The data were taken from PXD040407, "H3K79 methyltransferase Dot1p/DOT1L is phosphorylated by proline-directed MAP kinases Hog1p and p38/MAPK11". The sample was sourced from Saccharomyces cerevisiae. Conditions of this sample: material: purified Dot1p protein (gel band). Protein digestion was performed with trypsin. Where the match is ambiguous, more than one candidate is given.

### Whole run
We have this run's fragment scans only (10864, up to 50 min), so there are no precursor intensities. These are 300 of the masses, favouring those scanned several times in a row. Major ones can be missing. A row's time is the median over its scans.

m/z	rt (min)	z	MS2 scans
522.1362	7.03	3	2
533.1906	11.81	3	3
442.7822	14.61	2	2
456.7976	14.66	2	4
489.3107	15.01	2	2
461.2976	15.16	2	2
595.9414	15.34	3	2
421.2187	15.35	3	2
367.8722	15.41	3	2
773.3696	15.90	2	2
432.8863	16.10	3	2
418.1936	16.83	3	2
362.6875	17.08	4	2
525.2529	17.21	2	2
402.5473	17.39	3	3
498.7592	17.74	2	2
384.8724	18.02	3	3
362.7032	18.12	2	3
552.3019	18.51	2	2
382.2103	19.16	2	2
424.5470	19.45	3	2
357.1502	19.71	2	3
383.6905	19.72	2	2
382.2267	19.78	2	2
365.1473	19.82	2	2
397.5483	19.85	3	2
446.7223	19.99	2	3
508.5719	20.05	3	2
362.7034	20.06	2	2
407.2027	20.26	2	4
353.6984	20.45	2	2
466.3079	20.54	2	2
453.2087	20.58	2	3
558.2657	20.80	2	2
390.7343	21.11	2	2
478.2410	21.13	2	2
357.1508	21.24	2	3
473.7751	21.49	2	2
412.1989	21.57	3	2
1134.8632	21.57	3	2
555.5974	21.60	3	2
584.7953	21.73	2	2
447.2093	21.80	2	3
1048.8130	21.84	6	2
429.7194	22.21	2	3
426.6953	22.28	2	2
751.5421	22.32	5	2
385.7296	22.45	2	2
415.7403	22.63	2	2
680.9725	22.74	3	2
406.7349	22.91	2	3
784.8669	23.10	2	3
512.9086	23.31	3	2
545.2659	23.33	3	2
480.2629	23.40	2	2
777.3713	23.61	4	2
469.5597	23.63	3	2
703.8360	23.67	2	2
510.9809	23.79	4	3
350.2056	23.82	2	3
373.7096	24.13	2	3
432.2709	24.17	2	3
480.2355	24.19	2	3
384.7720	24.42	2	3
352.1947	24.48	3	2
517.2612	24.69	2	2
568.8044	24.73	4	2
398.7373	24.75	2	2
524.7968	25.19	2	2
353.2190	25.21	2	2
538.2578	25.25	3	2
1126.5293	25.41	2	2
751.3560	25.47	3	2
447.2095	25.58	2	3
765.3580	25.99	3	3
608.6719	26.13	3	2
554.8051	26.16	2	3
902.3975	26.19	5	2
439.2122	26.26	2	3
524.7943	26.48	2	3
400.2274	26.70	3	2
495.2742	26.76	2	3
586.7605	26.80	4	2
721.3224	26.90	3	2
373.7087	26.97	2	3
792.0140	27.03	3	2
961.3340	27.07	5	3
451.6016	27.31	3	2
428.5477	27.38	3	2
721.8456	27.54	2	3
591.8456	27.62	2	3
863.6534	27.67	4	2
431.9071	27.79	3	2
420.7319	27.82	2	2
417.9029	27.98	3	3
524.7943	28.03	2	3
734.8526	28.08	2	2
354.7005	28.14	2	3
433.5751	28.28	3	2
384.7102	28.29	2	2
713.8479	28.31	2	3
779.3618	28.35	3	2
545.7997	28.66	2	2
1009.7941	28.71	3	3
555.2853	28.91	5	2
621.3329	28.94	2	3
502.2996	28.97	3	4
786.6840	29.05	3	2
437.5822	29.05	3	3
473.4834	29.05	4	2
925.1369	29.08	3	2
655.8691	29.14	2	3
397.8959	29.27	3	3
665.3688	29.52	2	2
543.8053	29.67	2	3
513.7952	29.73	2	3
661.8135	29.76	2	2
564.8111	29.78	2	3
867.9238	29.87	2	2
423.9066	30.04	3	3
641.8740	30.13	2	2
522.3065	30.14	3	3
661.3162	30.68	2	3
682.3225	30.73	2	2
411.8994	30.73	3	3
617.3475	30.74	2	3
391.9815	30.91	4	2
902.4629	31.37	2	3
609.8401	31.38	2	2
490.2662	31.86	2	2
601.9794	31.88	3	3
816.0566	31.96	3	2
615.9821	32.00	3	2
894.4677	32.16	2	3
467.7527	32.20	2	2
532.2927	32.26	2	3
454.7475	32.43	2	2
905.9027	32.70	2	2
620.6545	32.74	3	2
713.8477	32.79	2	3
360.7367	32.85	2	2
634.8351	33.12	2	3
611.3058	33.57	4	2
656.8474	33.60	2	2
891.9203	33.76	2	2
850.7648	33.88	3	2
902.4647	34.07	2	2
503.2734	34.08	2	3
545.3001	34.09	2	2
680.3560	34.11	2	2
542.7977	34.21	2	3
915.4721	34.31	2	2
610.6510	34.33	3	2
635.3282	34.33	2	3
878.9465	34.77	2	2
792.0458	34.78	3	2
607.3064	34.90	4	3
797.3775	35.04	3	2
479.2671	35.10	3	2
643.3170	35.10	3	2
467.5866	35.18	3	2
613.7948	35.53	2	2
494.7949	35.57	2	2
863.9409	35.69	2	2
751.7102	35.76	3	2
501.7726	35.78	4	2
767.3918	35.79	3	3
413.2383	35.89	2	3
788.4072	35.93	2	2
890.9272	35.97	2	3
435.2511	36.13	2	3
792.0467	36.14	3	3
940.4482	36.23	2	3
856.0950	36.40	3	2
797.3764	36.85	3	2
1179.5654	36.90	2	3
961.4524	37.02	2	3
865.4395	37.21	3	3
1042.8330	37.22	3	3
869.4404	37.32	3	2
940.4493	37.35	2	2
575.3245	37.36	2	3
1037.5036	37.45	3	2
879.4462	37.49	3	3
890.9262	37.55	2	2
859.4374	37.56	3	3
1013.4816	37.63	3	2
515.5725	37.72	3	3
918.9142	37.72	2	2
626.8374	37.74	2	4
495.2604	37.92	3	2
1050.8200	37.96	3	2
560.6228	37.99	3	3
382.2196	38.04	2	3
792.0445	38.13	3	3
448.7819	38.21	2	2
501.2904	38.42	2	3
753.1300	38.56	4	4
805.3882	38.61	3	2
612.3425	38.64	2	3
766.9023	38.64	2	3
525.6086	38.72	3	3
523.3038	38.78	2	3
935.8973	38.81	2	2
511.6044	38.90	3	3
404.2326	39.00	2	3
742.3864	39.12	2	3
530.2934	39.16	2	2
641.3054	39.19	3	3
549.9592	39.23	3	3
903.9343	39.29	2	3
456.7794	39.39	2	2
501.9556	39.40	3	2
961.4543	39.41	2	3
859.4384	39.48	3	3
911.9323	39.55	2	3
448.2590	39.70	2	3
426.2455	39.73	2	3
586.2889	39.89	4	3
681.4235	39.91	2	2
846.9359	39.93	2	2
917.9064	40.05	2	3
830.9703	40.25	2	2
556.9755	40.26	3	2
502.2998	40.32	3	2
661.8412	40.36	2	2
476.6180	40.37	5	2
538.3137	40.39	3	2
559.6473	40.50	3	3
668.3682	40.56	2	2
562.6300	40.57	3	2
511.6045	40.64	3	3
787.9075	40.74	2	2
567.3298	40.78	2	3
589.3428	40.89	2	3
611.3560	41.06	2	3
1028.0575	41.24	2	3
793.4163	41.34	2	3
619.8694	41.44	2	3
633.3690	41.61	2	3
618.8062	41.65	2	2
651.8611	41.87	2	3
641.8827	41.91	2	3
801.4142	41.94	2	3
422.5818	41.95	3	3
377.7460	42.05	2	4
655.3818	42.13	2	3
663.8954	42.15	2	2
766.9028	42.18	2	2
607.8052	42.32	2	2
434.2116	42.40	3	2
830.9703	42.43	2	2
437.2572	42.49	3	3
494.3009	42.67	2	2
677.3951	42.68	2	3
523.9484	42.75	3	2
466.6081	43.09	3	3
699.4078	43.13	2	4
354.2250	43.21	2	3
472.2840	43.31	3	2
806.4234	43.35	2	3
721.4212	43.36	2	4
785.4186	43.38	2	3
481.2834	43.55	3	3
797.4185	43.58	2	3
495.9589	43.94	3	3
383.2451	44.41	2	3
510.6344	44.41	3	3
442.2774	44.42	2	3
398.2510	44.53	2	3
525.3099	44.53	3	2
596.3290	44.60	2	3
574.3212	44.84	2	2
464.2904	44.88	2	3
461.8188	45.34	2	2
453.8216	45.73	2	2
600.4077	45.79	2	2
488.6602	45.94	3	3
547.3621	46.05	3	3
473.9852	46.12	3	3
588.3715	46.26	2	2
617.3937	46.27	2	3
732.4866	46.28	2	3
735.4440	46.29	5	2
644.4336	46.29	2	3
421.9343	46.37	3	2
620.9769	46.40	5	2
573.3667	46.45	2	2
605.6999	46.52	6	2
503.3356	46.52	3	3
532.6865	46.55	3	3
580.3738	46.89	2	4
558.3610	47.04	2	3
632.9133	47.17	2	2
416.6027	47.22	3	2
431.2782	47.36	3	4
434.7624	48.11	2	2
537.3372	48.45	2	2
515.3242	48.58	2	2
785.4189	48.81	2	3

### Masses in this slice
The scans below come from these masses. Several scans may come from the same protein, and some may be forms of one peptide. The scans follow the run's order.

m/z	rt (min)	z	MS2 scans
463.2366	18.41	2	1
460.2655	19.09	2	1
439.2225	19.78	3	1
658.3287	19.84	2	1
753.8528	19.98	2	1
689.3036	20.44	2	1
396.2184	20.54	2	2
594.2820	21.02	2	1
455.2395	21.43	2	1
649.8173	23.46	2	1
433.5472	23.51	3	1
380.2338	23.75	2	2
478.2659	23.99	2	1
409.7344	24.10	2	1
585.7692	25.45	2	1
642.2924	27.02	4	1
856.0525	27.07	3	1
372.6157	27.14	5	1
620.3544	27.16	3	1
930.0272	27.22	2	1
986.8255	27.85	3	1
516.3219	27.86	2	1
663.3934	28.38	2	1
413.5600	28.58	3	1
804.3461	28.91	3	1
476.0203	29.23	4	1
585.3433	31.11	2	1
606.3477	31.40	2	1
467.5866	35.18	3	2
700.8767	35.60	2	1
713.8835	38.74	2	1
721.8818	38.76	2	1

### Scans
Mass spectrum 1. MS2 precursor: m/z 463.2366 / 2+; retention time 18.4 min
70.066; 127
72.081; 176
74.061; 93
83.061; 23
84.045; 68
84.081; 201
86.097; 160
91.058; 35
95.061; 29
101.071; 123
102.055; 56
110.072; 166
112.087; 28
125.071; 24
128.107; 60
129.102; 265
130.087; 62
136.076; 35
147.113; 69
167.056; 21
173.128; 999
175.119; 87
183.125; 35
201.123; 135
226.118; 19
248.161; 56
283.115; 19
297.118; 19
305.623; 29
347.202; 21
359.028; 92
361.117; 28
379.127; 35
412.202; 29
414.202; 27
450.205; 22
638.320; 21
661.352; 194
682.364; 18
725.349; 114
Annotation: y1 at 147.113 | y2 at 248.161 | y6 at 638.320 | y7 at 725.349 | b2 at 201.123 | y1-18 at 129.102 | y1-17 at 130.087 | y7-64 at 661.352 | b5-18 at 414.202 | a1 at 74.061 | a2 at 173.128 | int. SGSM[Oxidation] at 379.127 | Imm-V at 72.081 | Imm-K-17 at 84.081
Candidates, best first:
  TVSGSM[Oxidation]VTK	confident

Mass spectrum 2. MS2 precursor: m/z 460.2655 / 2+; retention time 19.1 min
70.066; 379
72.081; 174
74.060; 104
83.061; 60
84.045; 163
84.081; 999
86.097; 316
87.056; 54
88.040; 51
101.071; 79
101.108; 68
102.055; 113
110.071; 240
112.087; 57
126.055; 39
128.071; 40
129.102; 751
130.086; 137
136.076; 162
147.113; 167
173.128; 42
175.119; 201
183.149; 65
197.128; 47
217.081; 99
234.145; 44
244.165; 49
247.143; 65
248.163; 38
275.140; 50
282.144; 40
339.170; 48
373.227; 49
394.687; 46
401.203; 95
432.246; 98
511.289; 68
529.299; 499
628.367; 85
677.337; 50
Annotation: y1 at 147.113 | y2 at 248.163 | y4 at 432.246 | y5 at 529.299 | y6 at 628.367 | y1-18 at 129.102 | y1-17 at 130.086 | y5-18 at 511.289 | b2-17 at 275.140 | b3-18 at 373.227 | a1 at 101.108 | int. PPS at 282.144 | Imm-P at 70.066 | Imm-V at 72.081 | Imm-T at 74.060 | Imm-K-17 at 84.081 | Imm-Y at 136.076
Candidates, best first:
  KYVPPSTK	confident

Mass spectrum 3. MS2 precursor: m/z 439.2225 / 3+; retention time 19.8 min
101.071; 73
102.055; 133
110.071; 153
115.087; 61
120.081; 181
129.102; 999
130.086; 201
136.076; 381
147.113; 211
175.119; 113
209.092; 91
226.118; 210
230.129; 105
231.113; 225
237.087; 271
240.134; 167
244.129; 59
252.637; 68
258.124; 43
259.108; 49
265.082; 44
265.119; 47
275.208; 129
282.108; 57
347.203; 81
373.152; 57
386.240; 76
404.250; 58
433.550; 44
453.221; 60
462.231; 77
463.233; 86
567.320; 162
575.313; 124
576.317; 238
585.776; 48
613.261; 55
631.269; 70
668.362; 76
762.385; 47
Annotation: y1 at 147.113 | y2 at 275.208 | y3 at 404.250 | y5 at 668.362 | y1-18 at 129.102 | y1-17 at 130.086 | y3-18 at 386.240 | b2-18 at 258.124 | b2-17 at 259.108 | b3-18 at 373.152 | b5-17 at 631.269 | a1 at 101.071 | precursor-17^3+ at 433.550 | Imm-E at 102.055 | Imm-F at 120.081 | Imm-Y at 136.076
Candidates, best first:
  QFDKETYEKK	confident

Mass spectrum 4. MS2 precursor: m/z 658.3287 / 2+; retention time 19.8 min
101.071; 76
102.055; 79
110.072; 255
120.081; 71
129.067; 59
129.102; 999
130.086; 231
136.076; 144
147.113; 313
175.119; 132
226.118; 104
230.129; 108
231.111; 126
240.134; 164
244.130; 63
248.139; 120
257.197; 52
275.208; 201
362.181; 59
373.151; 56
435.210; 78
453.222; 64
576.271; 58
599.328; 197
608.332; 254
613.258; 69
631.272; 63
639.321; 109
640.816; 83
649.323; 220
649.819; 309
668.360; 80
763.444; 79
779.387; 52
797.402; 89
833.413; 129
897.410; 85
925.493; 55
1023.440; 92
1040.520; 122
Same neutral mass as scan 3, in a different charge state and at about the same time. Recurring here: scan 3's y1, y2 and y5.
Annotation: y1 at 147.113 | y2 at 275.208 | y5 at 668.360 | y6 at 797.402 | y7 at 925.493 | y8 at 1040.520 | y1-18 at 129.102 | y1-17 at 130.086 | y2-18 at 257.197 | y6-18 at 779.387 | b3-18 at 373.151 | b5-17 at 631.272 | b8-18 at 1023.440 | b9-18^2+ at 576.271 | a1 at 101.071 | a2 at 248.139 | precursor-18^2+ at 649.323 | precursor-17^2+ at 649.819 | int. DK at 244.130 | Imm-E at 102.055 | Imm-F at 120.081 | Imm-Y at 136.076
Candidates, best first:
  QFDKETYEKK	confident

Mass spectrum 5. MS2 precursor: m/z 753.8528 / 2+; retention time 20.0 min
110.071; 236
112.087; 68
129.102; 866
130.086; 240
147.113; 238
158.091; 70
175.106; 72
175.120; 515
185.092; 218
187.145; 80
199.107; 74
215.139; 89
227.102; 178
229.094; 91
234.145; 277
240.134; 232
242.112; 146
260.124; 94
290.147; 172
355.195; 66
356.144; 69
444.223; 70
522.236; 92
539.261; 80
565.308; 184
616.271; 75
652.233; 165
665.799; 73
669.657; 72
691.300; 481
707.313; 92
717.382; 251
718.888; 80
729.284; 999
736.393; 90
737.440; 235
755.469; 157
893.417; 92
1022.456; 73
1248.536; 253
Annotation: y1 at 147.113 | y2 at 234.145 | y6 at 707.313 | y8 at 893.417 | y9 at 1022.456 | y11 at 1248.536 | b3 at 355.195 | y1-18 at 129.102 | y1-17 at 130.086 | y11-17^2+ at 616.271 | b2-18 at 240.134 | int. EPE at 356.144
Candidates, best first:
  KEPEESVEENTSK picked at isotope +1	confident

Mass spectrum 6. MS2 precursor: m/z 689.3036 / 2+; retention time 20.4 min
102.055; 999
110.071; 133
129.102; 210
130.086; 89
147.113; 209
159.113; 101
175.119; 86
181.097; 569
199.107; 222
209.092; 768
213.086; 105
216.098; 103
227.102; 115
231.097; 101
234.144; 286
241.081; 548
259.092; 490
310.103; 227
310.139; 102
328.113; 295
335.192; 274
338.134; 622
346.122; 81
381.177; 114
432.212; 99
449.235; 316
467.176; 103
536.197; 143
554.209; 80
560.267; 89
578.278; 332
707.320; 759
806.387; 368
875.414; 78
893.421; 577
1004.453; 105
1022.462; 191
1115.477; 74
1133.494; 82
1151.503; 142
Annotation: y1 at 147.113 | y2 at 234.144 | y3 at 335.192 | y4 at 449.235 | y5 at 578.278 | y6 at 707.320 | y7 at 806.387 | y8 at 893.421 | y9 at 1022.462 | y10 at 1151.503 | b2 at 227.102 | y1-18 at 129.102 | y1-17 at 130.086 | y4-17 at 432.212 | y5-18 at 560.267 | y8-18 at 875.414 | y9-18 at 1004.453 | y10-18 at 1133.494 | b2-18 at 209.092 | b3-18 at 338.134 | b4-18 at 467.176 | b5-18 at 554.209 | a1 at 102.055 | a2 at 199.107 | int. NT at 216.098 | int. EE-28 at 231.097 | int. EE-18 at 241.081 | int. EE at 259.092 | int. EES-18 at 328.113 | int. EES at 346.122
Candidates, best first:
  EPEESVEENTSK	confident

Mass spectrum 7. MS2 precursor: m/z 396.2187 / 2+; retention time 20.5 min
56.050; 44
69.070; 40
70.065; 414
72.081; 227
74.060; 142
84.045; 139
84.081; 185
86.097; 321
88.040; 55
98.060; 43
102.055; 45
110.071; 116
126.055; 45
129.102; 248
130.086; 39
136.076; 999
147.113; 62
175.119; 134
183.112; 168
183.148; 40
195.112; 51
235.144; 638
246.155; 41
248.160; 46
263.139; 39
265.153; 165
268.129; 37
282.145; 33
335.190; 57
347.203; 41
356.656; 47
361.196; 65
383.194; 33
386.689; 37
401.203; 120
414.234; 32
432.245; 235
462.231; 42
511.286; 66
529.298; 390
Against scan 2, the neutral mass is about 128.09 Da lighter. The peaks in common include scan 2's y1, y2, y4 and y5.
Annotation: y1 at 147.113 | y2 at 248.160 | y3 at 335.190 | y4 at 432.245 | y5 at 529.298 | y5^2+ at 265.153 | b2 at 263.139 | y1-18 at 129.102 | y1-17 at 130.086 | y4-18 at 414.234 | y5-18 at 511.286 | a2 at 235.144 | int. PP at 195.112 | int. PPS at 282.145 | int. PPST at 383.194 | Imm-P at 70.065 | Imm-V at 72.081 | Imm-T at 74.060 | Imm-K-17 at 84.081 | Imm-Y at 136.076
Candidates, best first:
  YVPPSTK	confident

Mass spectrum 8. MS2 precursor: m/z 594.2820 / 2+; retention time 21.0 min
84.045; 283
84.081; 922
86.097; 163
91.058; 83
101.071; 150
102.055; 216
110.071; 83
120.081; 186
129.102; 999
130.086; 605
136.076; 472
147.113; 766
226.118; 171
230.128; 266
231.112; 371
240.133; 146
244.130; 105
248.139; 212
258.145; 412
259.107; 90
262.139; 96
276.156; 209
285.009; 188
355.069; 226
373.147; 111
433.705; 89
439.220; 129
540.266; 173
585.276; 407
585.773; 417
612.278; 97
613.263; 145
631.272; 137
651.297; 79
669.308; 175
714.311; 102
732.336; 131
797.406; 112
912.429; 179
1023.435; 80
Relative to scan 4, this peptide measures about 128.09 Da lighter. Recurring here: scan 4's y1. Moved by the same mass: that scan's y5 to 540.266 (y4 here), y6 to 669.308 (y5 here), y7 to 797.406 (y6 here), y8 to 912.429 (y7 here).
Annotation: y1 at 147.113 | y2 at 276.156 | y3 at 439.220 | y4 at 540.266 | y5 at 669.308 | y6 at 797.406 | y7 at 912.429 | y1-18 at 129.102 | y1-17 at 130.086 | y2-18 at 258.145 | y5-18 at 651.297 | b2-17 at 259.107 | b3-18 at 373.147 | b5-17 at 631.272 | b8-18 at 1023.435 | a1 at 101.071 | a2 at 248.139 | precursor-18^2+ at 585.276 | precursor-17^2+ at 585.773 | int. DK at 244.130 | Imm-E-18 at 84.045 | Imm-K-17 at 84.081 | Imm-E at 102.055 | Imm-F at 120.081 | Imm-Y at 136.076
Candidates, best first:
  QFDKETYEK	confident

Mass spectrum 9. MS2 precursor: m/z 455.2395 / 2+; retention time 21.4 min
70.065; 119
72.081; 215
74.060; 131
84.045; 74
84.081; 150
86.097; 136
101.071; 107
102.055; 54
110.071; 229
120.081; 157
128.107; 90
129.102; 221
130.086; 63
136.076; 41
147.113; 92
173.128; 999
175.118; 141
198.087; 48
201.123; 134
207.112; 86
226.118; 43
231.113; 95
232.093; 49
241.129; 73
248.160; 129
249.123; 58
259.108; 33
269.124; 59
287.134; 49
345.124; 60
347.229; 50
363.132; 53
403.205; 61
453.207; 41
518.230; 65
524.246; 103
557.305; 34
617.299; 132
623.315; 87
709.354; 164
Against scan 1, this peptide measures about 15.99 Da lighter. Shared peaks include scan 1's b2, y1 and y2. Shifted by that mass: that scan's y7 to 709.354.
Annotation: y1 at 147.113 | y2 at 248.160 | y3 at 347.229 | y7 at 709.354 | b2 at 201.123 | y1-18 at 129.102 | y1-17 at 130.086 | a1 at 74.060 | a2 at 173.128 | int. SGS at 232.093 | int. SGSM at 363.132 | Imm-V at 72.081 | Imm-K-17 at 84.081
Candidates, best first:
  TVSGSMVTK	confident

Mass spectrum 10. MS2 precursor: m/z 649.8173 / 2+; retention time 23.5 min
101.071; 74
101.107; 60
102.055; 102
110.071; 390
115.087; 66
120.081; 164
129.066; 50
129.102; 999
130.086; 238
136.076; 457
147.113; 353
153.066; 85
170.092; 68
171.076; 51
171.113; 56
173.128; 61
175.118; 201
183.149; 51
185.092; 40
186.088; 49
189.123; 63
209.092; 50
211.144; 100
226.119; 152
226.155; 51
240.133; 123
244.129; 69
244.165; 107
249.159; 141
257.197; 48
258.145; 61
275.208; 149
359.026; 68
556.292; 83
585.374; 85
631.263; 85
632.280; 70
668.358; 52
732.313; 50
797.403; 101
Against scan 4, this peptide measures about 17.02 Da lighter. Shared peaks include scan 4's y1, y2, y5 and y6.
Annotation: y1 at 147.113 | y2 at 275.208 | y5 at 668.358 | y6 at 797.403 | b5 at 631.263 | b6 at 732.313 | y1-18 at 129.102 | y1-17 at 130.086 | y2-18 at 257.197 | Imm-Q at 101.071 | Imm-K at 101.107 | Imm-E at 102.055 | Imm-F at 120.081 | Imm-Y at 136.076
Candidates, best first:
  [Gln->pyro-Glu]-QFDKETYEKK	confident

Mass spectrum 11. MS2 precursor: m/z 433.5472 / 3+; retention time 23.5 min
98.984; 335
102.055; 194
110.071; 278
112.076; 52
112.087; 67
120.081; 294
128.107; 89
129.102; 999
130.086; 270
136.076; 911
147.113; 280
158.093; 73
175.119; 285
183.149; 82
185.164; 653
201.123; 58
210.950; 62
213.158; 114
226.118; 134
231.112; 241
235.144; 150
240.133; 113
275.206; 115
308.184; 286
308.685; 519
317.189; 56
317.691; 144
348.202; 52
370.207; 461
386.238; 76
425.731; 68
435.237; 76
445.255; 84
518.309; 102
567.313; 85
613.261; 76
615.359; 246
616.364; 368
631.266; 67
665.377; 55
The same neutral mass as scan 10, at another charge and at about the same time. The peaks in common include scan 10's b5, y1 and y2.
Annotation: y1 at 147.113 | y2 at 275.206 | y4 at 567.313 | b5 at 631.266 | y1-18 at 129.102 | y1-17 at 130.086 | y3-18 at 386.238 | b5-18 at 613.261 | a2 at 231.112 | Imm-E at 102.055 | Imm-F at 120.081 | Imm-Y at 136.076
Candidates, best first:
  [Gln->pyro-Glu]-QFDKETYEKK	probable

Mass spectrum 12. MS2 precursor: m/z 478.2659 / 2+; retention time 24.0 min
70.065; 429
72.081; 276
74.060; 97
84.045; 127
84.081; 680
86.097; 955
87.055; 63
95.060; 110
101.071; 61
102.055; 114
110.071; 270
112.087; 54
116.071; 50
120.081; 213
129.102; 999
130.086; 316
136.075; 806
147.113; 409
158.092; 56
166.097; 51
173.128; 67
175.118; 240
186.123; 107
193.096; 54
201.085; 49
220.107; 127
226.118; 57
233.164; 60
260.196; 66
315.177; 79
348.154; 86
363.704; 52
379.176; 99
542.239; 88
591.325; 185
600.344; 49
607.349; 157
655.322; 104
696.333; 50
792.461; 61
Annotation: y1 at 147.113 | y2 at 260.196 | y5 at 607.349 | y7 at 792.461 | b6 at 696.333 | y1-18 at 129.102 | y1-17 at 130.086 | a2 at 193.096 | int. AEF at 348.154 | Imm-E-18 at 84.045 | Imm-K-17 at 84.081 | Imm-L/I at 86.097 | Imm-E at 102.055 | Imm-F at 120.081 | Imm-Y at 136.075
Candidates, best first:
  YGKAEFIK	confident

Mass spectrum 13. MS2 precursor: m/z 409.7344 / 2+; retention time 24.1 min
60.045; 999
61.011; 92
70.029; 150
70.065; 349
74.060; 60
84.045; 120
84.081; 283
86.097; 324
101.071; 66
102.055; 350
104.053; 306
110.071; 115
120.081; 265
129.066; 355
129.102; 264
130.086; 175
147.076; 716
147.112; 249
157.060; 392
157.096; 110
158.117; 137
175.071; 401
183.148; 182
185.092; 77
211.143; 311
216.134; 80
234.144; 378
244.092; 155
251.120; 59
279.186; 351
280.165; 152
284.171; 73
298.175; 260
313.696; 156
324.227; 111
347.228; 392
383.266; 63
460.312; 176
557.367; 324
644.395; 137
Annotation: y1 at 147.112 | y2 at 234.144 | y3 at 347.228 | y4 at 460.312 | y5 at 557.367 | y5^2+ at 279.186 | y6 at 644.395 | b2 at 175.071 | y1-18 at 129.102 | y1-17 at 130.086 | y2-18 at 216.134 | y6-18^2+ at 313.696 | b2-18 at 157.060 | b3-18 at 244.092 | a1 at 60.045 | a2 at 147.076 | int. SP-28 at 157.096 | int. PL-28 at 183.148 | int. SP at 185.092 | int. PL at 211.143 | int. SPL-18 at 280.165 | int. SPL at 298.175 | int. PLL at 324.227 | Imm-P at 70.065 | Imm-K-17 at 84.081 | Imm-L/I at 86.097
Candidates, best first:
  SSSPLLSK	confident

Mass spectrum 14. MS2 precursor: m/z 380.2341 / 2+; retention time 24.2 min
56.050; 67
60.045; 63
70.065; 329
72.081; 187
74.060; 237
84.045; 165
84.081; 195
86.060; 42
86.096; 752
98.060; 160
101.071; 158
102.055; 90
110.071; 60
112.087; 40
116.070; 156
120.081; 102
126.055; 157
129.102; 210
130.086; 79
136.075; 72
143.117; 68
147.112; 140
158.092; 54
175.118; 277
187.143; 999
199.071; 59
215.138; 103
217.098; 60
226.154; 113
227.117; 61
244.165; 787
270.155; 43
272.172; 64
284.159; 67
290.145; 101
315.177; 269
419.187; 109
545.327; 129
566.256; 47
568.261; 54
Annotation: y1 at 147.112 | y2 at 244.165 | y5 at 545.327 | b2 at 215.138 | y1-18 at 129.102 | y1-17 at 130.086 | y2-18 at 226.154 | b3-18 at 284.159 | a1 at 74.060 | a2 at 187.143 | Imm-S at 60.045 | Imm-P at 70.065 | Imm-K-17 at 84.081 | Imm-L/I at 86.096
Candidates, best first:
  TLSTIPK	probable

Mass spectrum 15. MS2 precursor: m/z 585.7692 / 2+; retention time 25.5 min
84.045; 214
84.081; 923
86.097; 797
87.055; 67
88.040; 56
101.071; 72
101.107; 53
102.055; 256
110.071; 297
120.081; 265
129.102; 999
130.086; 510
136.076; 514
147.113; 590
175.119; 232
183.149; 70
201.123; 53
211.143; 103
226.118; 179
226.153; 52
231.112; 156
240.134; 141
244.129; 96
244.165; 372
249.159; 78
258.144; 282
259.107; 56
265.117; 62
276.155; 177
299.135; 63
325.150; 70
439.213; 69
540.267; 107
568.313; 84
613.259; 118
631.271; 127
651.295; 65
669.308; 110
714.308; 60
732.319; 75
Relative to scan 8, this peptide measures about 17.03 Da lighter. Recurring here: scan 8's y1, y2, y3, y4 and y5.
Annotation: y1 at 147.113 | y2 at 276.155 | y3 at 439.213 | y4 at 540.267 | y5 at 669.308 | b2 at 259.107 | b5 at 631.271 | b6 at 732.319 | y1-18 at 129.102 | y1-17 at 130.086 | y2-18 at 258.144 | y5-18 at 651.295 | b5-18 at 613.259 | b6-18 at 714.308 | a1 at 84.045 | a2 at 231.112 | int. DK at 244.129 | int. TY at 265.117 | Imm-K-17 at 84.081 | Imm-D at 88.040 | Imm-Q at 101.071 | Imm-K at 101.107 | Imm-E at 102.055 | Imm-F at 120.081 | Imm-Y at 136.076
Candidates, best first:
  [Gln->pyro-Glu]-QFDKETYEK	confident

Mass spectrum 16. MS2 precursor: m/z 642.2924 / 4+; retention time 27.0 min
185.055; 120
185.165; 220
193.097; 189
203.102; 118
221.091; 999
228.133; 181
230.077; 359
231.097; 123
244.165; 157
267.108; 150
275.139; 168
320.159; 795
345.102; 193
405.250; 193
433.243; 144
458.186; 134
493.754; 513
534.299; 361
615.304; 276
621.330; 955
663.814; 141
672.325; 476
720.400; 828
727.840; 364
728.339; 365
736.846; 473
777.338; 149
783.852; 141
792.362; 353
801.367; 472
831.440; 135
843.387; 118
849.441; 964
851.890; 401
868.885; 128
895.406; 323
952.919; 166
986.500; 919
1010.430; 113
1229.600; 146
Annotation: y5 at 534.299 | y6 at 621.330 | y7 at 720.400 | y8 at 849.441 | y9 at 986.500 | y9^2+ at 493.754 | y11 at 1229.600 | y11^2+ at 615.304 | y12^2+ at 672.325 | y13^2+ at 736.846 | y14^2+ at 801.367 | y15^2+ at 851.890 | y16^2+ at 895.406 | y17^2+ at 952.919 | y18^2+ at 1010.430 | b2 at 221.091 | b3 at 320.159 | b4 at 433.243 | b7 at 777.338 | y12-17^2+ at 663.814 | y13-18^2+ at 727.840 | y13-17^2+ at 728.339 | y14-18^2+ at 792.362 | a2 at 193.097 | a4 at 405.250 | int. TE-28 at 203.102 | int. IN at 228.133 | int. ND at 230.077 | int. TE at 231.097 | int. HE at 267.108 | int. NDD at 345.102 | int. INDD at 458.186
Candidates, best first:
  YGVINDDSTEENGWHEVSGSSKR	confident

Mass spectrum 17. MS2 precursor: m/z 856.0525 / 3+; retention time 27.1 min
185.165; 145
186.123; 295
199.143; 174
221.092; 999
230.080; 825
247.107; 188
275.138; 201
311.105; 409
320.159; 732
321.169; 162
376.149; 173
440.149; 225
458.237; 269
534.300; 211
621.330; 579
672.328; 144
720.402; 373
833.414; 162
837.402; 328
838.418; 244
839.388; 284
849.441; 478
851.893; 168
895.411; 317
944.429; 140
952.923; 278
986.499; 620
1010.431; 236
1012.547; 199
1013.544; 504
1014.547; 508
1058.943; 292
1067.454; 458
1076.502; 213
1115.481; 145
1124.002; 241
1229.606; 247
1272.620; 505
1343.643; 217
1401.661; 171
The same neutral mass as scan 16, in a different charge state and at about the same time. Shared peaks include that scan's y8, y9, y11, y12^2+, y15^2+, y16^2+, y17^2+ and y18^2+.
Annotation: y5 at 534.300 | y6 at 621.330 | y7 at 720.402 | y8 at 849.441 | y9 at 986.499 | y11 at 1229.606 | y12 at 1343.643 | y12^2+ at 672.328 | y15^2+ at 851.893 | y16^2+ at 895.411 | y17^2+ at 952.923 | y18^2+ at 1010.431 | y19^2+ at 1067.454 | y20^2+ at 1124.002 | b2 at 221.092 | b3 at 320.159 | y19-17^2+ at 1058.943 | y20-17^2+ at 1115.481
Candidates, best first:
  YGVINDDSTEENGWHEVSGSSKR	confident

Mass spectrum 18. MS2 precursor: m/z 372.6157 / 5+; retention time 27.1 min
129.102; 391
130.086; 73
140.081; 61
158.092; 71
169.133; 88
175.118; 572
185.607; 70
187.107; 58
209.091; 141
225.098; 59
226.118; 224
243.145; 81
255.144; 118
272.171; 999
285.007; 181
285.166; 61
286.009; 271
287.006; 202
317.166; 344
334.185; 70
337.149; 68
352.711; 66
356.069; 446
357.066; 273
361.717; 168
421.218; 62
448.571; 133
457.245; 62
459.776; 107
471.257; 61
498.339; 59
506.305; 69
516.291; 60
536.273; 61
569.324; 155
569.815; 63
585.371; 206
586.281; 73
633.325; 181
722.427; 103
Annotation: y1 at 175.118 | y2 at 272.171 | y4 at 498.339 | y5 at 585.371 | y6 at 722.427 | y6^2+ at 361.717 | y8^2+ at 459.776 | b2 at 243.145 | b4 at 457.245 | b5 at 586.281 | b8^2+ at 471.257 | b10^2+ at 569.324 | y1-17 at 158.092 | y2-17 at 255.144 | y6-18^2+ at 352.711 | b2-17 at 226.118 | int. HS at 225.098 | int. PVH at 334.185 | int. PVHS at 421.218
Candidates, best first:
  NKDVENKIPVHSIIPR	confident

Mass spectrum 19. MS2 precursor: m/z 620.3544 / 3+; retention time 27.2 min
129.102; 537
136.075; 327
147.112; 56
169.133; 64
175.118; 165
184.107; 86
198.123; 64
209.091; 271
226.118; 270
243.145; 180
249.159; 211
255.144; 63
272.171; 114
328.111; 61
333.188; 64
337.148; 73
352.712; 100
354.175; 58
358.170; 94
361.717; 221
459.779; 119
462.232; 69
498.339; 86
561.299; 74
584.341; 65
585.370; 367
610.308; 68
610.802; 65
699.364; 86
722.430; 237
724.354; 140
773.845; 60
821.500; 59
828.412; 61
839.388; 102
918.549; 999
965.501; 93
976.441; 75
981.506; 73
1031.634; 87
Same neutral mass as scan 18, in a different charge state and at about the same time. Shared peaks include that scan's b2, y1, y2, y4, y5, y6, y6^2+ and y8^2+.
Annotation: y1 at 175.118 | y2 at 272.171 | y4 at 498.339 | y5 at 585.370 | y6 at 722.430 | y6^2+ at 361.717 | y7 at 821.500 | y8 at 918.549 | y8^2+ at 459.779 | y9 at 1031.634 | b2 at 243.145 | b3 at 358.170 | b7 at 828.412 | y2-17 at 255.144 | y6-18^2+ at 352.712 | b2-17 at 226.118
Candidates, best first:
  NKDVENKIPVHSIIPR	confident

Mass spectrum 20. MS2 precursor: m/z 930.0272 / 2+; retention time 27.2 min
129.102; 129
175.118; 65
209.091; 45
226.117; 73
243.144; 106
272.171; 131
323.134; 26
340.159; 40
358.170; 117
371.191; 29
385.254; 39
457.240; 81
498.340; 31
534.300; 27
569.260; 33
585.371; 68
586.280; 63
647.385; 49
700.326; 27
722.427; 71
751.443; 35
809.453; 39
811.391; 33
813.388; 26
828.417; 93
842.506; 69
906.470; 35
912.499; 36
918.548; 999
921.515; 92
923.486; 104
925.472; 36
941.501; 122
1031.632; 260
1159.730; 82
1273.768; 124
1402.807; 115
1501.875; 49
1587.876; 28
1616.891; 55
Same neutral mass as scan 19, in a different charge state and at about the same time. Shared peaks include scan 19's b7, y1, y2, y4, y5, y6, y8 and y9.
Annotation: y1 at 175.118 | y2 at 272.171 | y3 at 385.254 | y4 at 498.340 | y5 at 585.371 | y6 at 722.427 | y8 at 918.548 | y9 at 1031.632 | y10 at 1159.730 | y11 at 1273.768 | y12 at 1402.807 | y13 at 1501.875 | y13^2+ at 751.443 | y14 at 1616.891 | b2 at 243.144 | b3 at 358.170 | b4 at 457.240 | b5 at 586.280 | b6 at 700.326 | b7 at 828.417 | b8 at 941.501 | b14 at 1587.876 | b2-17 at 226.117 | b3-18 at 340.159 | b5-17 at 569.260 | b7-17 at 811.391 | b8-18 at 923.486 | precursor-17^2+ at 921.515 | int. PVHSI at 534.300 | int. PVHSII at 647.385
Candidates, best first:
  NKDVENKIPVHSIIPR	confident

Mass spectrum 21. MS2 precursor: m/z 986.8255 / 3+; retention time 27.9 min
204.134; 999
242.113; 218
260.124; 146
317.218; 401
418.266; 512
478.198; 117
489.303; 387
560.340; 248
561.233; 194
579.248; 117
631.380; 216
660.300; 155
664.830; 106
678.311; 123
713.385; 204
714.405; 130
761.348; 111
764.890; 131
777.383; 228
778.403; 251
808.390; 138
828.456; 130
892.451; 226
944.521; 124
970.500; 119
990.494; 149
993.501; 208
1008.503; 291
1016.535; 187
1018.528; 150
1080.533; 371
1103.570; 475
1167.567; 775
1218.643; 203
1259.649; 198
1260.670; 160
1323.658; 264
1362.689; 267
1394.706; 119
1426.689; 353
Annotation: y2 at 204.134 | y3 at 317.218 | y4 at 418.266 | y5 at 489.303 | y6 at 560.340 | y7 at 631.380 | y8 at 778.403 | y9 at 892.451 | y10 at 993.501 | y11 at 1080.533 | y12 at 1167.567 | y14 at 1323.658 | y15 at 1394.706 | b6 at 579.248 | b7 at 678.311 | b10 at 1008.503 | b12 at 1218.643 | b14 at 1362.689 | y9-64 at 828.456 | y11-64 at 1016.535 | y12-64 at 1103.570 | b6-18 at 561.233 | b7-18 at 660.300 | b8-18 at 761.348 | b10-18 at 990.494 | int. GTT-18 at 242.113 | int. GTT at 260.124
Candidates, best first:
  TVSGSM[Oxidation]VTKTPISGTTAGVSSTNM[Oxidation]AAATIGK	confident

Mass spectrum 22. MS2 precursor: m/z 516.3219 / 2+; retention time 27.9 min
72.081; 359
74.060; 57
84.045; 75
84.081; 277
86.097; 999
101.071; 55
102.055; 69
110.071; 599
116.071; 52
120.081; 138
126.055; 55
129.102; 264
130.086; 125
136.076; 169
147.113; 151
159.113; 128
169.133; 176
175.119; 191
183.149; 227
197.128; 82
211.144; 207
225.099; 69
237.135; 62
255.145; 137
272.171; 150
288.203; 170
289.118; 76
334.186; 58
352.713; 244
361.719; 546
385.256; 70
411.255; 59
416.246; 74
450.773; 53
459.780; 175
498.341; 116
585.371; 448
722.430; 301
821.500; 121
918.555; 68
Against scan 20, the neutral mass is about 827.41 Da lighter. Shared peaks include scan 20's y1, y2, y3, y4, y5, y6 and y8.
Annotation: y1 at 175.119 | y2 at 272.171 | y3 at 385.256 | y4 at 498.341 | y5 at 585.371 | y6 at 722.430 | y6^2+ at 361.719 | y7 at 821.500 | y7^2+ at 411.255 | y8 at 918.555 | y8^2+ at 459.780 | b2 at 211.144 | y2-17 at 255.145 | y6-18^2+ at 352.713 | y8-18^2+ at 450.773 | a2 at 183.149 | int. PV-28 at 169.133 | int. PV at 197.128 | int. HS at 225.099 | int. VH at 237.135 | int. PVH at 334.186 | Imm-V at 72.081 | Imm-L/I at 86.097 | Imm-H at 110.071
Candidates, best first:
  IPVHSIIPR	confident

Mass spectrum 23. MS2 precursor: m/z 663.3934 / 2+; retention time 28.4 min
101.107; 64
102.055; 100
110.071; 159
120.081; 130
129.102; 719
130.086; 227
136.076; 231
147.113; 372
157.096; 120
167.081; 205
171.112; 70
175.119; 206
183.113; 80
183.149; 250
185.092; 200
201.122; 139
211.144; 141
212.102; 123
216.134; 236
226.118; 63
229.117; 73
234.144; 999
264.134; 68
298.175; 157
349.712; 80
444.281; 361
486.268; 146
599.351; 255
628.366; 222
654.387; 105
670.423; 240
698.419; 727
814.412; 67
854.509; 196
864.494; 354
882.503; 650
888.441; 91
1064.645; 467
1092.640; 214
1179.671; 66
Annotation: y1 at 147.113 | y2 at 234.144 | y4 at 444.281 | y6 at 628.366 | b4 at 486.268 | b5 at 599.351 | b6 at 698.419 | b6^2+ at 349.712 | b8 at 882.503 | b10 at 1092.640 | b11 at 1179.671 | y1-18 at 129.102 | y1-17 at 130.086 | y2-18 at 216.134 | b8-18 at 864.494 | a6 at 670.423 | a8 at 854.509 | a10 at 1064.645 | precursor-18^2+ at 654.387 | int. PS-28 at 157.096 | int. PS-18 at 167.081 | int. TV-18 at 183.113 | int. PI-28 at 183.149 | int. PS at 185.092 | int. TV at 201.122 | int. PI at 211.144 | int. VE at 229.117 | int. SPI at 298.175 | Imm-K at 101.107 | Imm-E at 102.055
Candidates, best first:
  RTVEIVPSPISK	confident

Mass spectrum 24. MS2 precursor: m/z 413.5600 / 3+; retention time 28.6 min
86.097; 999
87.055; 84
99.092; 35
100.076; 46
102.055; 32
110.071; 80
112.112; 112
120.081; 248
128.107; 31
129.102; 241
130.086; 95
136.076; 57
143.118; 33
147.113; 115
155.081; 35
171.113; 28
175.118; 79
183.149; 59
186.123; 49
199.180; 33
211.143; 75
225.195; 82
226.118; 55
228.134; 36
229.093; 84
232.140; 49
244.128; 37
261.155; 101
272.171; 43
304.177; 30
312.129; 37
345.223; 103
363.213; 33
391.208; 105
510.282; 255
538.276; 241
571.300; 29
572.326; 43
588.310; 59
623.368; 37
Annotation: y1 at 147.113 | y2 at 261.155 | y5 at 588.310 | b2 at 304.177 | b3 at 391.208 | b4 at 538.276 | y1-18 at 129.102 | y1-17 at 130.086 | y2-17 at 244.128 | a3 at 363.213 | a4 at 510.282 | int. IN at 228.134 | int. NN at 229.093 | Imm-L/I at 86.097 | Imm-N at 87.055 | Imm-F at 120.081
Candidates, best first:
  RFSFINNVNK	confident

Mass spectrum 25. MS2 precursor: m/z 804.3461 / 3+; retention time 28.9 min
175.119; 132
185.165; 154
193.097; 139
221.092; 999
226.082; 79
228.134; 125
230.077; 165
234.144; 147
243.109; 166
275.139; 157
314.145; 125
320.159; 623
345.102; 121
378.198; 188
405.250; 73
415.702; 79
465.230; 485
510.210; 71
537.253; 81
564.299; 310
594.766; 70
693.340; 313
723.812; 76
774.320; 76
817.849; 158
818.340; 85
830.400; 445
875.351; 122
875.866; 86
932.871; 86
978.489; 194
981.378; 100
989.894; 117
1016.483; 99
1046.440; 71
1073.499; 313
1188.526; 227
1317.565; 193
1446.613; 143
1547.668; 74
Against scan 17, the neutral mass is about 155.12 Da lighter. Recurring here: scan 17's b2 and b3. Shifted by that mass, divided by the ion's charge: scan 17's y12 to 1188.526 (y11 here), y12^2+ to 594.766 (y11^2+ here), y16^2+ to 817.849 (y15^2+ here), y18^2+ to 932.871 (y17^2+ here), y19^2+ to 989.894 (y18^2+ here).
Annotation: y2 at 234.144 | y4 at 378.198 | y5 at 465.230 | y6 at 564.299 | y7 at 693.340 | y8 at 830.400 | y8^2+ at 415.702 | y9 at 1016.483 | y10 at 1073.499 | y10^2+ at 537.253 | y11 at 1188.526 | y11^2+ at 594.766 | y12 at 1317.565 | y13 at 1446.613 | y13^2+ at 723.812 | y14 at 1547.668 | y15^2+ at 817.849 | y17^2+ at 932.871 | y18^2+ at 989.894 | y19^2+ at 1046.440 | b2 at 221.092 | b3 at 320.159 | y18-17^2+ at 981.378 | a2 at 193.097 | int. IN at 228.134 | int. ND at 230.077 | int. NDD at 345.102 | int. GWHE at 510.210
Candidates, best first:
  YGVINDDSTEEN[Deamidated]GWHEVSGSSK	confident

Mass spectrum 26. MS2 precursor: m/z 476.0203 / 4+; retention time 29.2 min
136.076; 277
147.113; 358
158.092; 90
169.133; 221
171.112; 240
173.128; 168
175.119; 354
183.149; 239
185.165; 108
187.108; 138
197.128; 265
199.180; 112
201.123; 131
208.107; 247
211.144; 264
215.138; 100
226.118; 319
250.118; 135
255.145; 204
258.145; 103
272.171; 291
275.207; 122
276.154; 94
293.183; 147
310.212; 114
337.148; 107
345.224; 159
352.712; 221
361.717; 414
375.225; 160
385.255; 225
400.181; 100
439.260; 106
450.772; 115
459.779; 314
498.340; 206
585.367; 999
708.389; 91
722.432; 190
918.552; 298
Relative to scan 18, this peptide measures about 42.01 Da heavier. The peaks in common include scan 18's y1, y2, y4, y5, y6, y6^2+ and y8^2+.
Annotation: y1 at 175.119 | y2 at 272.171 | y3 at 385.255 | y4 at 498.340 | y5 at 585.367 | y6 at 722.432 | y6^2+ at 361.717 | y8 at 918.552 | y8^2+ at 459.779 | b3 at 400.181 | y1-17 at 158.092 | y2-17 at 255.145 | y6-18^2+ at 352.712 | y8-18^2+ at 450.772 | int. PV-28 at 169.133 | int. SI-28 at 173.128 | int. IP-28 at 183.149 | int. PV at 197.128 | int. SI at 201.123 | int. IP at 211.144 | int. IPV at 310.212
Candidates, best first:
  [Acetyl]-NKDVENKIPVHSIIPR	probable

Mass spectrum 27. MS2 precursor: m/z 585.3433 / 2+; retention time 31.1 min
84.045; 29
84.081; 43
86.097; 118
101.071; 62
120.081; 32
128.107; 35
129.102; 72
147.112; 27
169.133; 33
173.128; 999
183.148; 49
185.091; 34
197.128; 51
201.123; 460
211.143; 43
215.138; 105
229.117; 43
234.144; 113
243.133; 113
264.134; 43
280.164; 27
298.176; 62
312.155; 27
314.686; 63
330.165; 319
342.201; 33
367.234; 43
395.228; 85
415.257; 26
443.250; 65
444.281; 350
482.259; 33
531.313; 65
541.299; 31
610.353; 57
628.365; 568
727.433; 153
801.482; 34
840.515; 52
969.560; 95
Compared with scan 23, the neutral mass is about 156.10 Da lighter. Recurring here: scan 23's y1, y2, y4 and y6. Moved by the same mass: scan 23's b4 to 330.165 (b3 here), b5 to 443.250 (b4 here).
Annotation: y1 at 147.112 | y2 at 234.144 | y4 at 444.281 | y5 at 531.313 | y6 at 628.365 | y6^2+ at 314.686 | y7 at 727.433 | y8 at 840.515 | y9 at 969.560 | b2 at 201.123 | b3 at 330.165 | b4 at 443.250 | y1-18 at 129.102 | y6-18 at 610.353 | b3-18 at 312.155 | a2 at 173.128 | a4 at 415.257 | int. VP-28 at 169.133 | int. PI-28 at 183.148 | int. PS at 185.091 | int. VP at 197.128 | int. PI at 211.143 | int. EI-28 at 215.138 | int. VE at 229.117 | int. EI at 243.133 | int. SPI-18 at 280.164 | int. SPI at 298.176 | int. VEI at 342.201 | int. PSPI at 395.228 | int. PSPIS at 482.259 | Imm-E-18 at 84.045 | Imm-K-17 at 84.081 | Imm-L/I at 86.097
Candidates, best first:
  TVEIVPSPISK	confident

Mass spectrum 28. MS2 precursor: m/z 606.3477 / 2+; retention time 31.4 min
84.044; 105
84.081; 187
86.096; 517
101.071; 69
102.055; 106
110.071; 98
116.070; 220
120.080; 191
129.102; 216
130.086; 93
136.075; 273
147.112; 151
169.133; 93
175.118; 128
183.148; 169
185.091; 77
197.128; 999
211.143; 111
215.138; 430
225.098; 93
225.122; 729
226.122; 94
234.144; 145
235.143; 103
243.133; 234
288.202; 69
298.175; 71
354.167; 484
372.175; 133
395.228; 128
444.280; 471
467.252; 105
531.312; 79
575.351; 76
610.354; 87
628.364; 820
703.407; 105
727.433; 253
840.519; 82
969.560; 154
Against scan 27, the neutral mass is about 42.01 Da heavier. The peaks in common include scan 27's y1, y2, y4, y5, y6, y7, y8 and y9. Shifted by that mass: that scan's b2 to 243.133, b3 to 372.175.
Annotation: y1 at 147.112 | y2 at 234.144 | y4 at 444.280 | y5 at 531.312 | y6 at 628.364 | y7 at 727.433 | y8 at 840.519 | y9 at 969.560 | b2 at 243.133 | b3 at 372.175 | y1-18 at 129.102 | y1-17 at 130.086 | y6-18 at 610.354 | b2-18 at 225.122 | b3-18 at 354.167 | b4-18 at 467.252 | a1 at 116.070 | a2 at 215.138 | int. VP-28 at 169.133 | int. PI-28 at 183.148 | int. PS at 185.091 | int. VP at 197.128 | int. PI at 211.143 | int. SPI at 298.175 | int. PSPI at 395.228 | Imm-E-18 at 84.044 | Imm-K-17 at 84.081 | Imm-L/I at 86.096 | Imm-E at 102.055
Candidates, best first:
  [Acetyl]-TVEIVPSPISK	likely

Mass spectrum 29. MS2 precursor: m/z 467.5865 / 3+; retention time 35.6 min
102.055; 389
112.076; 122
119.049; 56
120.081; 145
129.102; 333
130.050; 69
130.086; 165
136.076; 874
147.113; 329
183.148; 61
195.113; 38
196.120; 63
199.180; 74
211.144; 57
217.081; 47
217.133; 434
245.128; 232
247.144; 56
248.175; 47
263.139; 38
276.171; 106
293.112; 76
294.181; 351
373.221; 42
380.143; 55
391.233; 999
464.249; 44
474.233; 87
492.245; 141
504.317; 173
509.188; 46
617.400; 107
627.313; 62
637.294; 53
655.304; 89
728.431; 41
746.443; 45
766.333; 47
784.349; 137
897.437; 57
Annotation: y1 at 147.113 | y2 at 294.181 | y3 at 391.233 | y3^2+ at 196.120 | y4 at 504.317 | y5 at 617.400 | y6 at 746.443 | b2 at 276.171 | b4 at 492.245 | b5 at 655.304 | b6 at 784.349 | b7 at 897.437 | y1-18 at 129.102 | y1-17 at 130.086 | y3-18 at 373.221 | y6-18 at 728.431 | b4-18 at 474.233 | b5-18 at 637.294 | b6-18 at 766.333 | a2 at 248.175 | a4 at 464.249 | a5 at 627.313 | int. LP-28 at 183.148 | int. LP at 211.144 | int. SE at 217.081 | int. PF-28 at 217.133 | int. PF at 245.128 | int. EY at 293.112 | int. SEY at 380.143 | int. SEYE at 509.188 | Imm-E at 102.055 | Imm-F at 120.081 | Imm-Y at 136.076
Candidates, best first:
  KFSEYELLPFK	confident

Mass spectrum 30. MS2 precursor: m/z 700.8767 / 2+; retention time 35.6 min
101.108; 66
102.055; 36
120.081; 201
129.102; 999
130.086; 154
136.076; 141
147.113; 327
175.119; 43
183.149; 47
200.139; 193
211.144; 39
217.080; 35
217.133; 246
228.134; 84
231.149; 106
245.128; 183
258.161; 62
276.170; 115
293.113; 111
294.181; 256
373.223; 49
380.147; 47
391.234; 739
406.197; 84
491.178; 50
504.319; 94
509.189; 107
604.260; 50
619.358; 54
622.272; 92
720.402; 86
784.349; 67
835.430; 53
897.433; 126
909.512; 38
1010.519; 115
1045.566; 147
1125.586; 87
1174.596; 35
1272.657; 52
The same neutral mass as scan 29, at another charge and at about the same time. Recurring here: scan 29's b2, b6, b7, y1, y2, y3 and y4.
Annotation: y1 at 147.113 | y2 at 294.181 | y3 at 391.234 | y4 at 504.319 | y7 at 909.512 | y9 at 1125.586 | y10 at 1272.657 | b2 at 276.170 | b6 at 784.349 | b7 at 897.433 | b8 at 1010.519 | y1-18 at 129.102 | y1-17 at 130.086 | y3-18 at 373.223 | b2-18 at 258.161 | a1 at 101.108 | int. LP-28 at 183.149 | int. LP at 211.144 | int. SE at 217.080 | int. PF-28 at 217.133 | int. PF at 245.128 | int. EY at 293.113 | int. SEY at 380.147 | int. YEL at 406.197 | int. SEYE at 509.189 | Imm-E at 102.055 | Imm-F at 120.081 | Imm-Y at 136.076
Candidates, best first:
  KFSEYELLPFK	confident

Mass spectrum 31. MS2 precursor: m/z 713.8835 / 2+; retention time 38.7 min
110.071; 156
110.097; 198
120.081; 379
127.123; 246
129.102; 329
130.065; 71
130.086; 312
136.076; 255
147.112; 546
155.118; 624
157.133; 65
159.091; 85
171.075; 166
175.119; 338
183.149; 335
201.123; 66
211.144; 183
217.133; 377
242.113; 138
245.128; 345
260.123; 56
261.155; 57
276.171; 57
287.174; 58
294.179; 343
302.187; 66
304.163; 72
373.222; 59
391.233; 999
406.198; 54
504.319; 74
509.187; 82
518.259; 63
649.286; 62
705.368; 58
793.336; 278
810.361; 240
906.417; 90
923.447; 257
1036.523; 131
Relative to scan 30, the neutral mass is about 26.01 Da heavier. The peaks in common include that scan's y1, y2, y3 and y4. Moved by the same mass: scan 30's b2 to 302.187, b6 to 810.361, b7 to 923.447, b8 to 1036.523.
Annotation: y1 at 147.112 | y2 at 294.179 | y3 at 391.233 | y4 at 504.319 | b1 at 155.118 | b2 at 302.187 | b4 at 518.259 | b6 at 810.361 | b7 at 923.447 | b8 at 1036.523 | y1-18 at 129.102 | y1-17 at 130.086 | y2-18 at 276.171 | y3-18 at 373.222 | b6-17 at 793.336 | b7-17 at 906.417 | a1 at 127.123 | precursor-17^2+ at 705.368 | int. LP-28 at 183.149 | int. LP at 211.144 | int. PF-28 at 217.133 | int. PF at 245.128 | int. YEL at 406.198 | int. SEYE at 509.187 | Imm-F at 120.081 | Imm-Y at 136.076
Candidates, best first:
  [Delta:H(2)C(2)]-KFSEYELLPFK	probable

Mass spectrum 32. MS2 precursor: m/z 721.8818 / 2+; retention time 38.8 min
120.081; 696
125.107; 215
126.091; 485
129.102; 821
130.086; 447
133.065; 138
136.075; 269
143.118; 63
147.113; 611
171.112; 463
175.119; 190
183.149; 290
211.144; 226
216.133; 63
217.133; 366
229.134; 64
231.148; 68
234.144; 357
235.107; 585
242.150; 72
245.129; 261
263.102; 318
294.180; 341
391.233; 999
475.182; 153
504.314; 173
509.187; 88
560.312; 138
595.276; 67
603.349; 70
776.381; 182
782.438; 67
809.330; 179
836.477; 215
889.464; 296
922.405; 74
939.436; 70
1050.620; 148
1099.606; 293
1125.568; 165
Against scan 30, this peptide measures about 42.01 Da heavier. The peaks in common include that scan's y1, y2, y3, y4 and y9. Shifted by that mass: scan 30's b7 to 939.436.
Annotation: y1 at 147.113 | y2 at 294.180 | y3 at 391.233 | y4 at 504.314 | y9 at 1125.568 | b1 at 171.112 | b7 at 939.436 | y1-18 at 129.102 | y1-17 at 130.086 | b6-17 at 809.330 | b7-17 at 922.405 | a1 at 143.118 | int. LP-28 at 183.149 | int. LP at 211.144 | int. PF-28 at 217.133 | int. FS at 235.107 | int. PF at 245.129 | int. SEYE at 509.187 | Imm-F at 120.081 | Imm-Y at 136.075
Candidates, best first:
  [Acetyl]-KFSEYELLPFK	probable

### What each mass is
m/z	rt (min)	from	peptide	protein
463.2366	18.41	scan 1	TVSGSM[Oxidation]VTK	UBP3
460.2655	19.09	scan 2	KYVPPSTK	UBP3
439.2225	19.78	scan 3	QFDKETYEKK	UBP3
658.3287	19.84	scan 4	QFDKETYEKK	UBP3
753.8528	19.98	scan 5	KEPEESVEENTSK picked at isotope +1	UBP3
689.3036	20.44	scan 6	EPEESVEENTSK	UBP3
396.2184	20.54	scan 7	YVPPSTK	UBP3
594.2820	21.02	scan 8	QFDKETYEK	UBP3
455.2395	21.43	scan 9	TVSGSMVTK	UBP3
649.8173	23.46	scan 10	[Gln->pyro-Glu]-QFDKETYEKK	UBP3
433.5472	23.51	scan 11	[Gln->pyro-Glu]-QFDKETYEKK	UBP3
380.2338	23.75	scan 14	TLSTIPK	UBP3
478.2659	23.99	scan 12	YGKAEFIK	UBP3
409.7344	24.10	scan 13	SSSPLLSK	UBP3
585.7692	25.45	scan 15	[Gln->pyro-Glu]-QFDKETYEK	UBP3
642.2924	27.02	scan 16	YGVINDDSTEENGWHEVSGSSKR	UBP3
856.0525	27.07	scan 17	YGVINDDSTEENGWHEVSGSSKR	UBP3
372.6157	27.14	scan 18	NKDVENKIPVHSIIPR	UBP3
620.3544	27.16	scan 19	NKDVENKIPVHSIIPR	UBP3
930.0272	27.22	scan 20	NKDVENKIPVHSIIPR	UBP3
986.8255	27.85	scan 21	TVSGSM[Oxidation]VTKTPISGTTAGVSSTNM[Oxidation]AAATIGK	UBP3
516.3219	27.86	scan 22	IPVHSIIPR	UBP3
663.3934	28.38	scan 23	RTVEIVPSPISK	UBP3
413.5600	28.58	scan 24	RFSFINNVNK	UBP3
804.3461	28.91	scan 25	YGVINDDSTEEN[Deamidated]GWHEVSGSSK	UBP3
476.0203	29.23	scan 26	[Acetyl]-NKDVENKIPVHSIIPR	UBP3
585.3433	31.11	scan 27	TVEIVPSPISK	UBP3
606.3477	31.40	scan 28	[Acetyl]-TVEIVPSPISK (uncertain)	UBP3, if the peptide is right
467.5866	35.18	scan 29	KFSEYELLPFK	UBP3
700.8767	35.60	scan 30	KFSEYELLPFK	UBP3
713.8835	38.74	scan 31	[Delta:H(2)C(2)]-KFSEYELLPFK	UBP3
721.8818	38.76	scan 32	[Acetyl]-KFSEYELLPFK	UBP3

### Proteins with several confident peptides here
- Scans 1, 2, 3, 4, 5, 6, 7, 8, 9, 10, 11, 12, 13, 14, 15, 16, 17, 18, 19, 20, 21, 22, 23, 24, 25, 26, 27, 29, 30, 31 and 32: 19 peptides of Ubiquitin carboxyl-terminal hydrolase 3 (UBP3, Q01477). These scans cover residues 324-336, 367-405, 413-420, 445-460, 517-526, 568-574, 636-643, 656-678, 688-699, 746-756 and 784-793 of its 912 residues. Scan 28 may belong here too.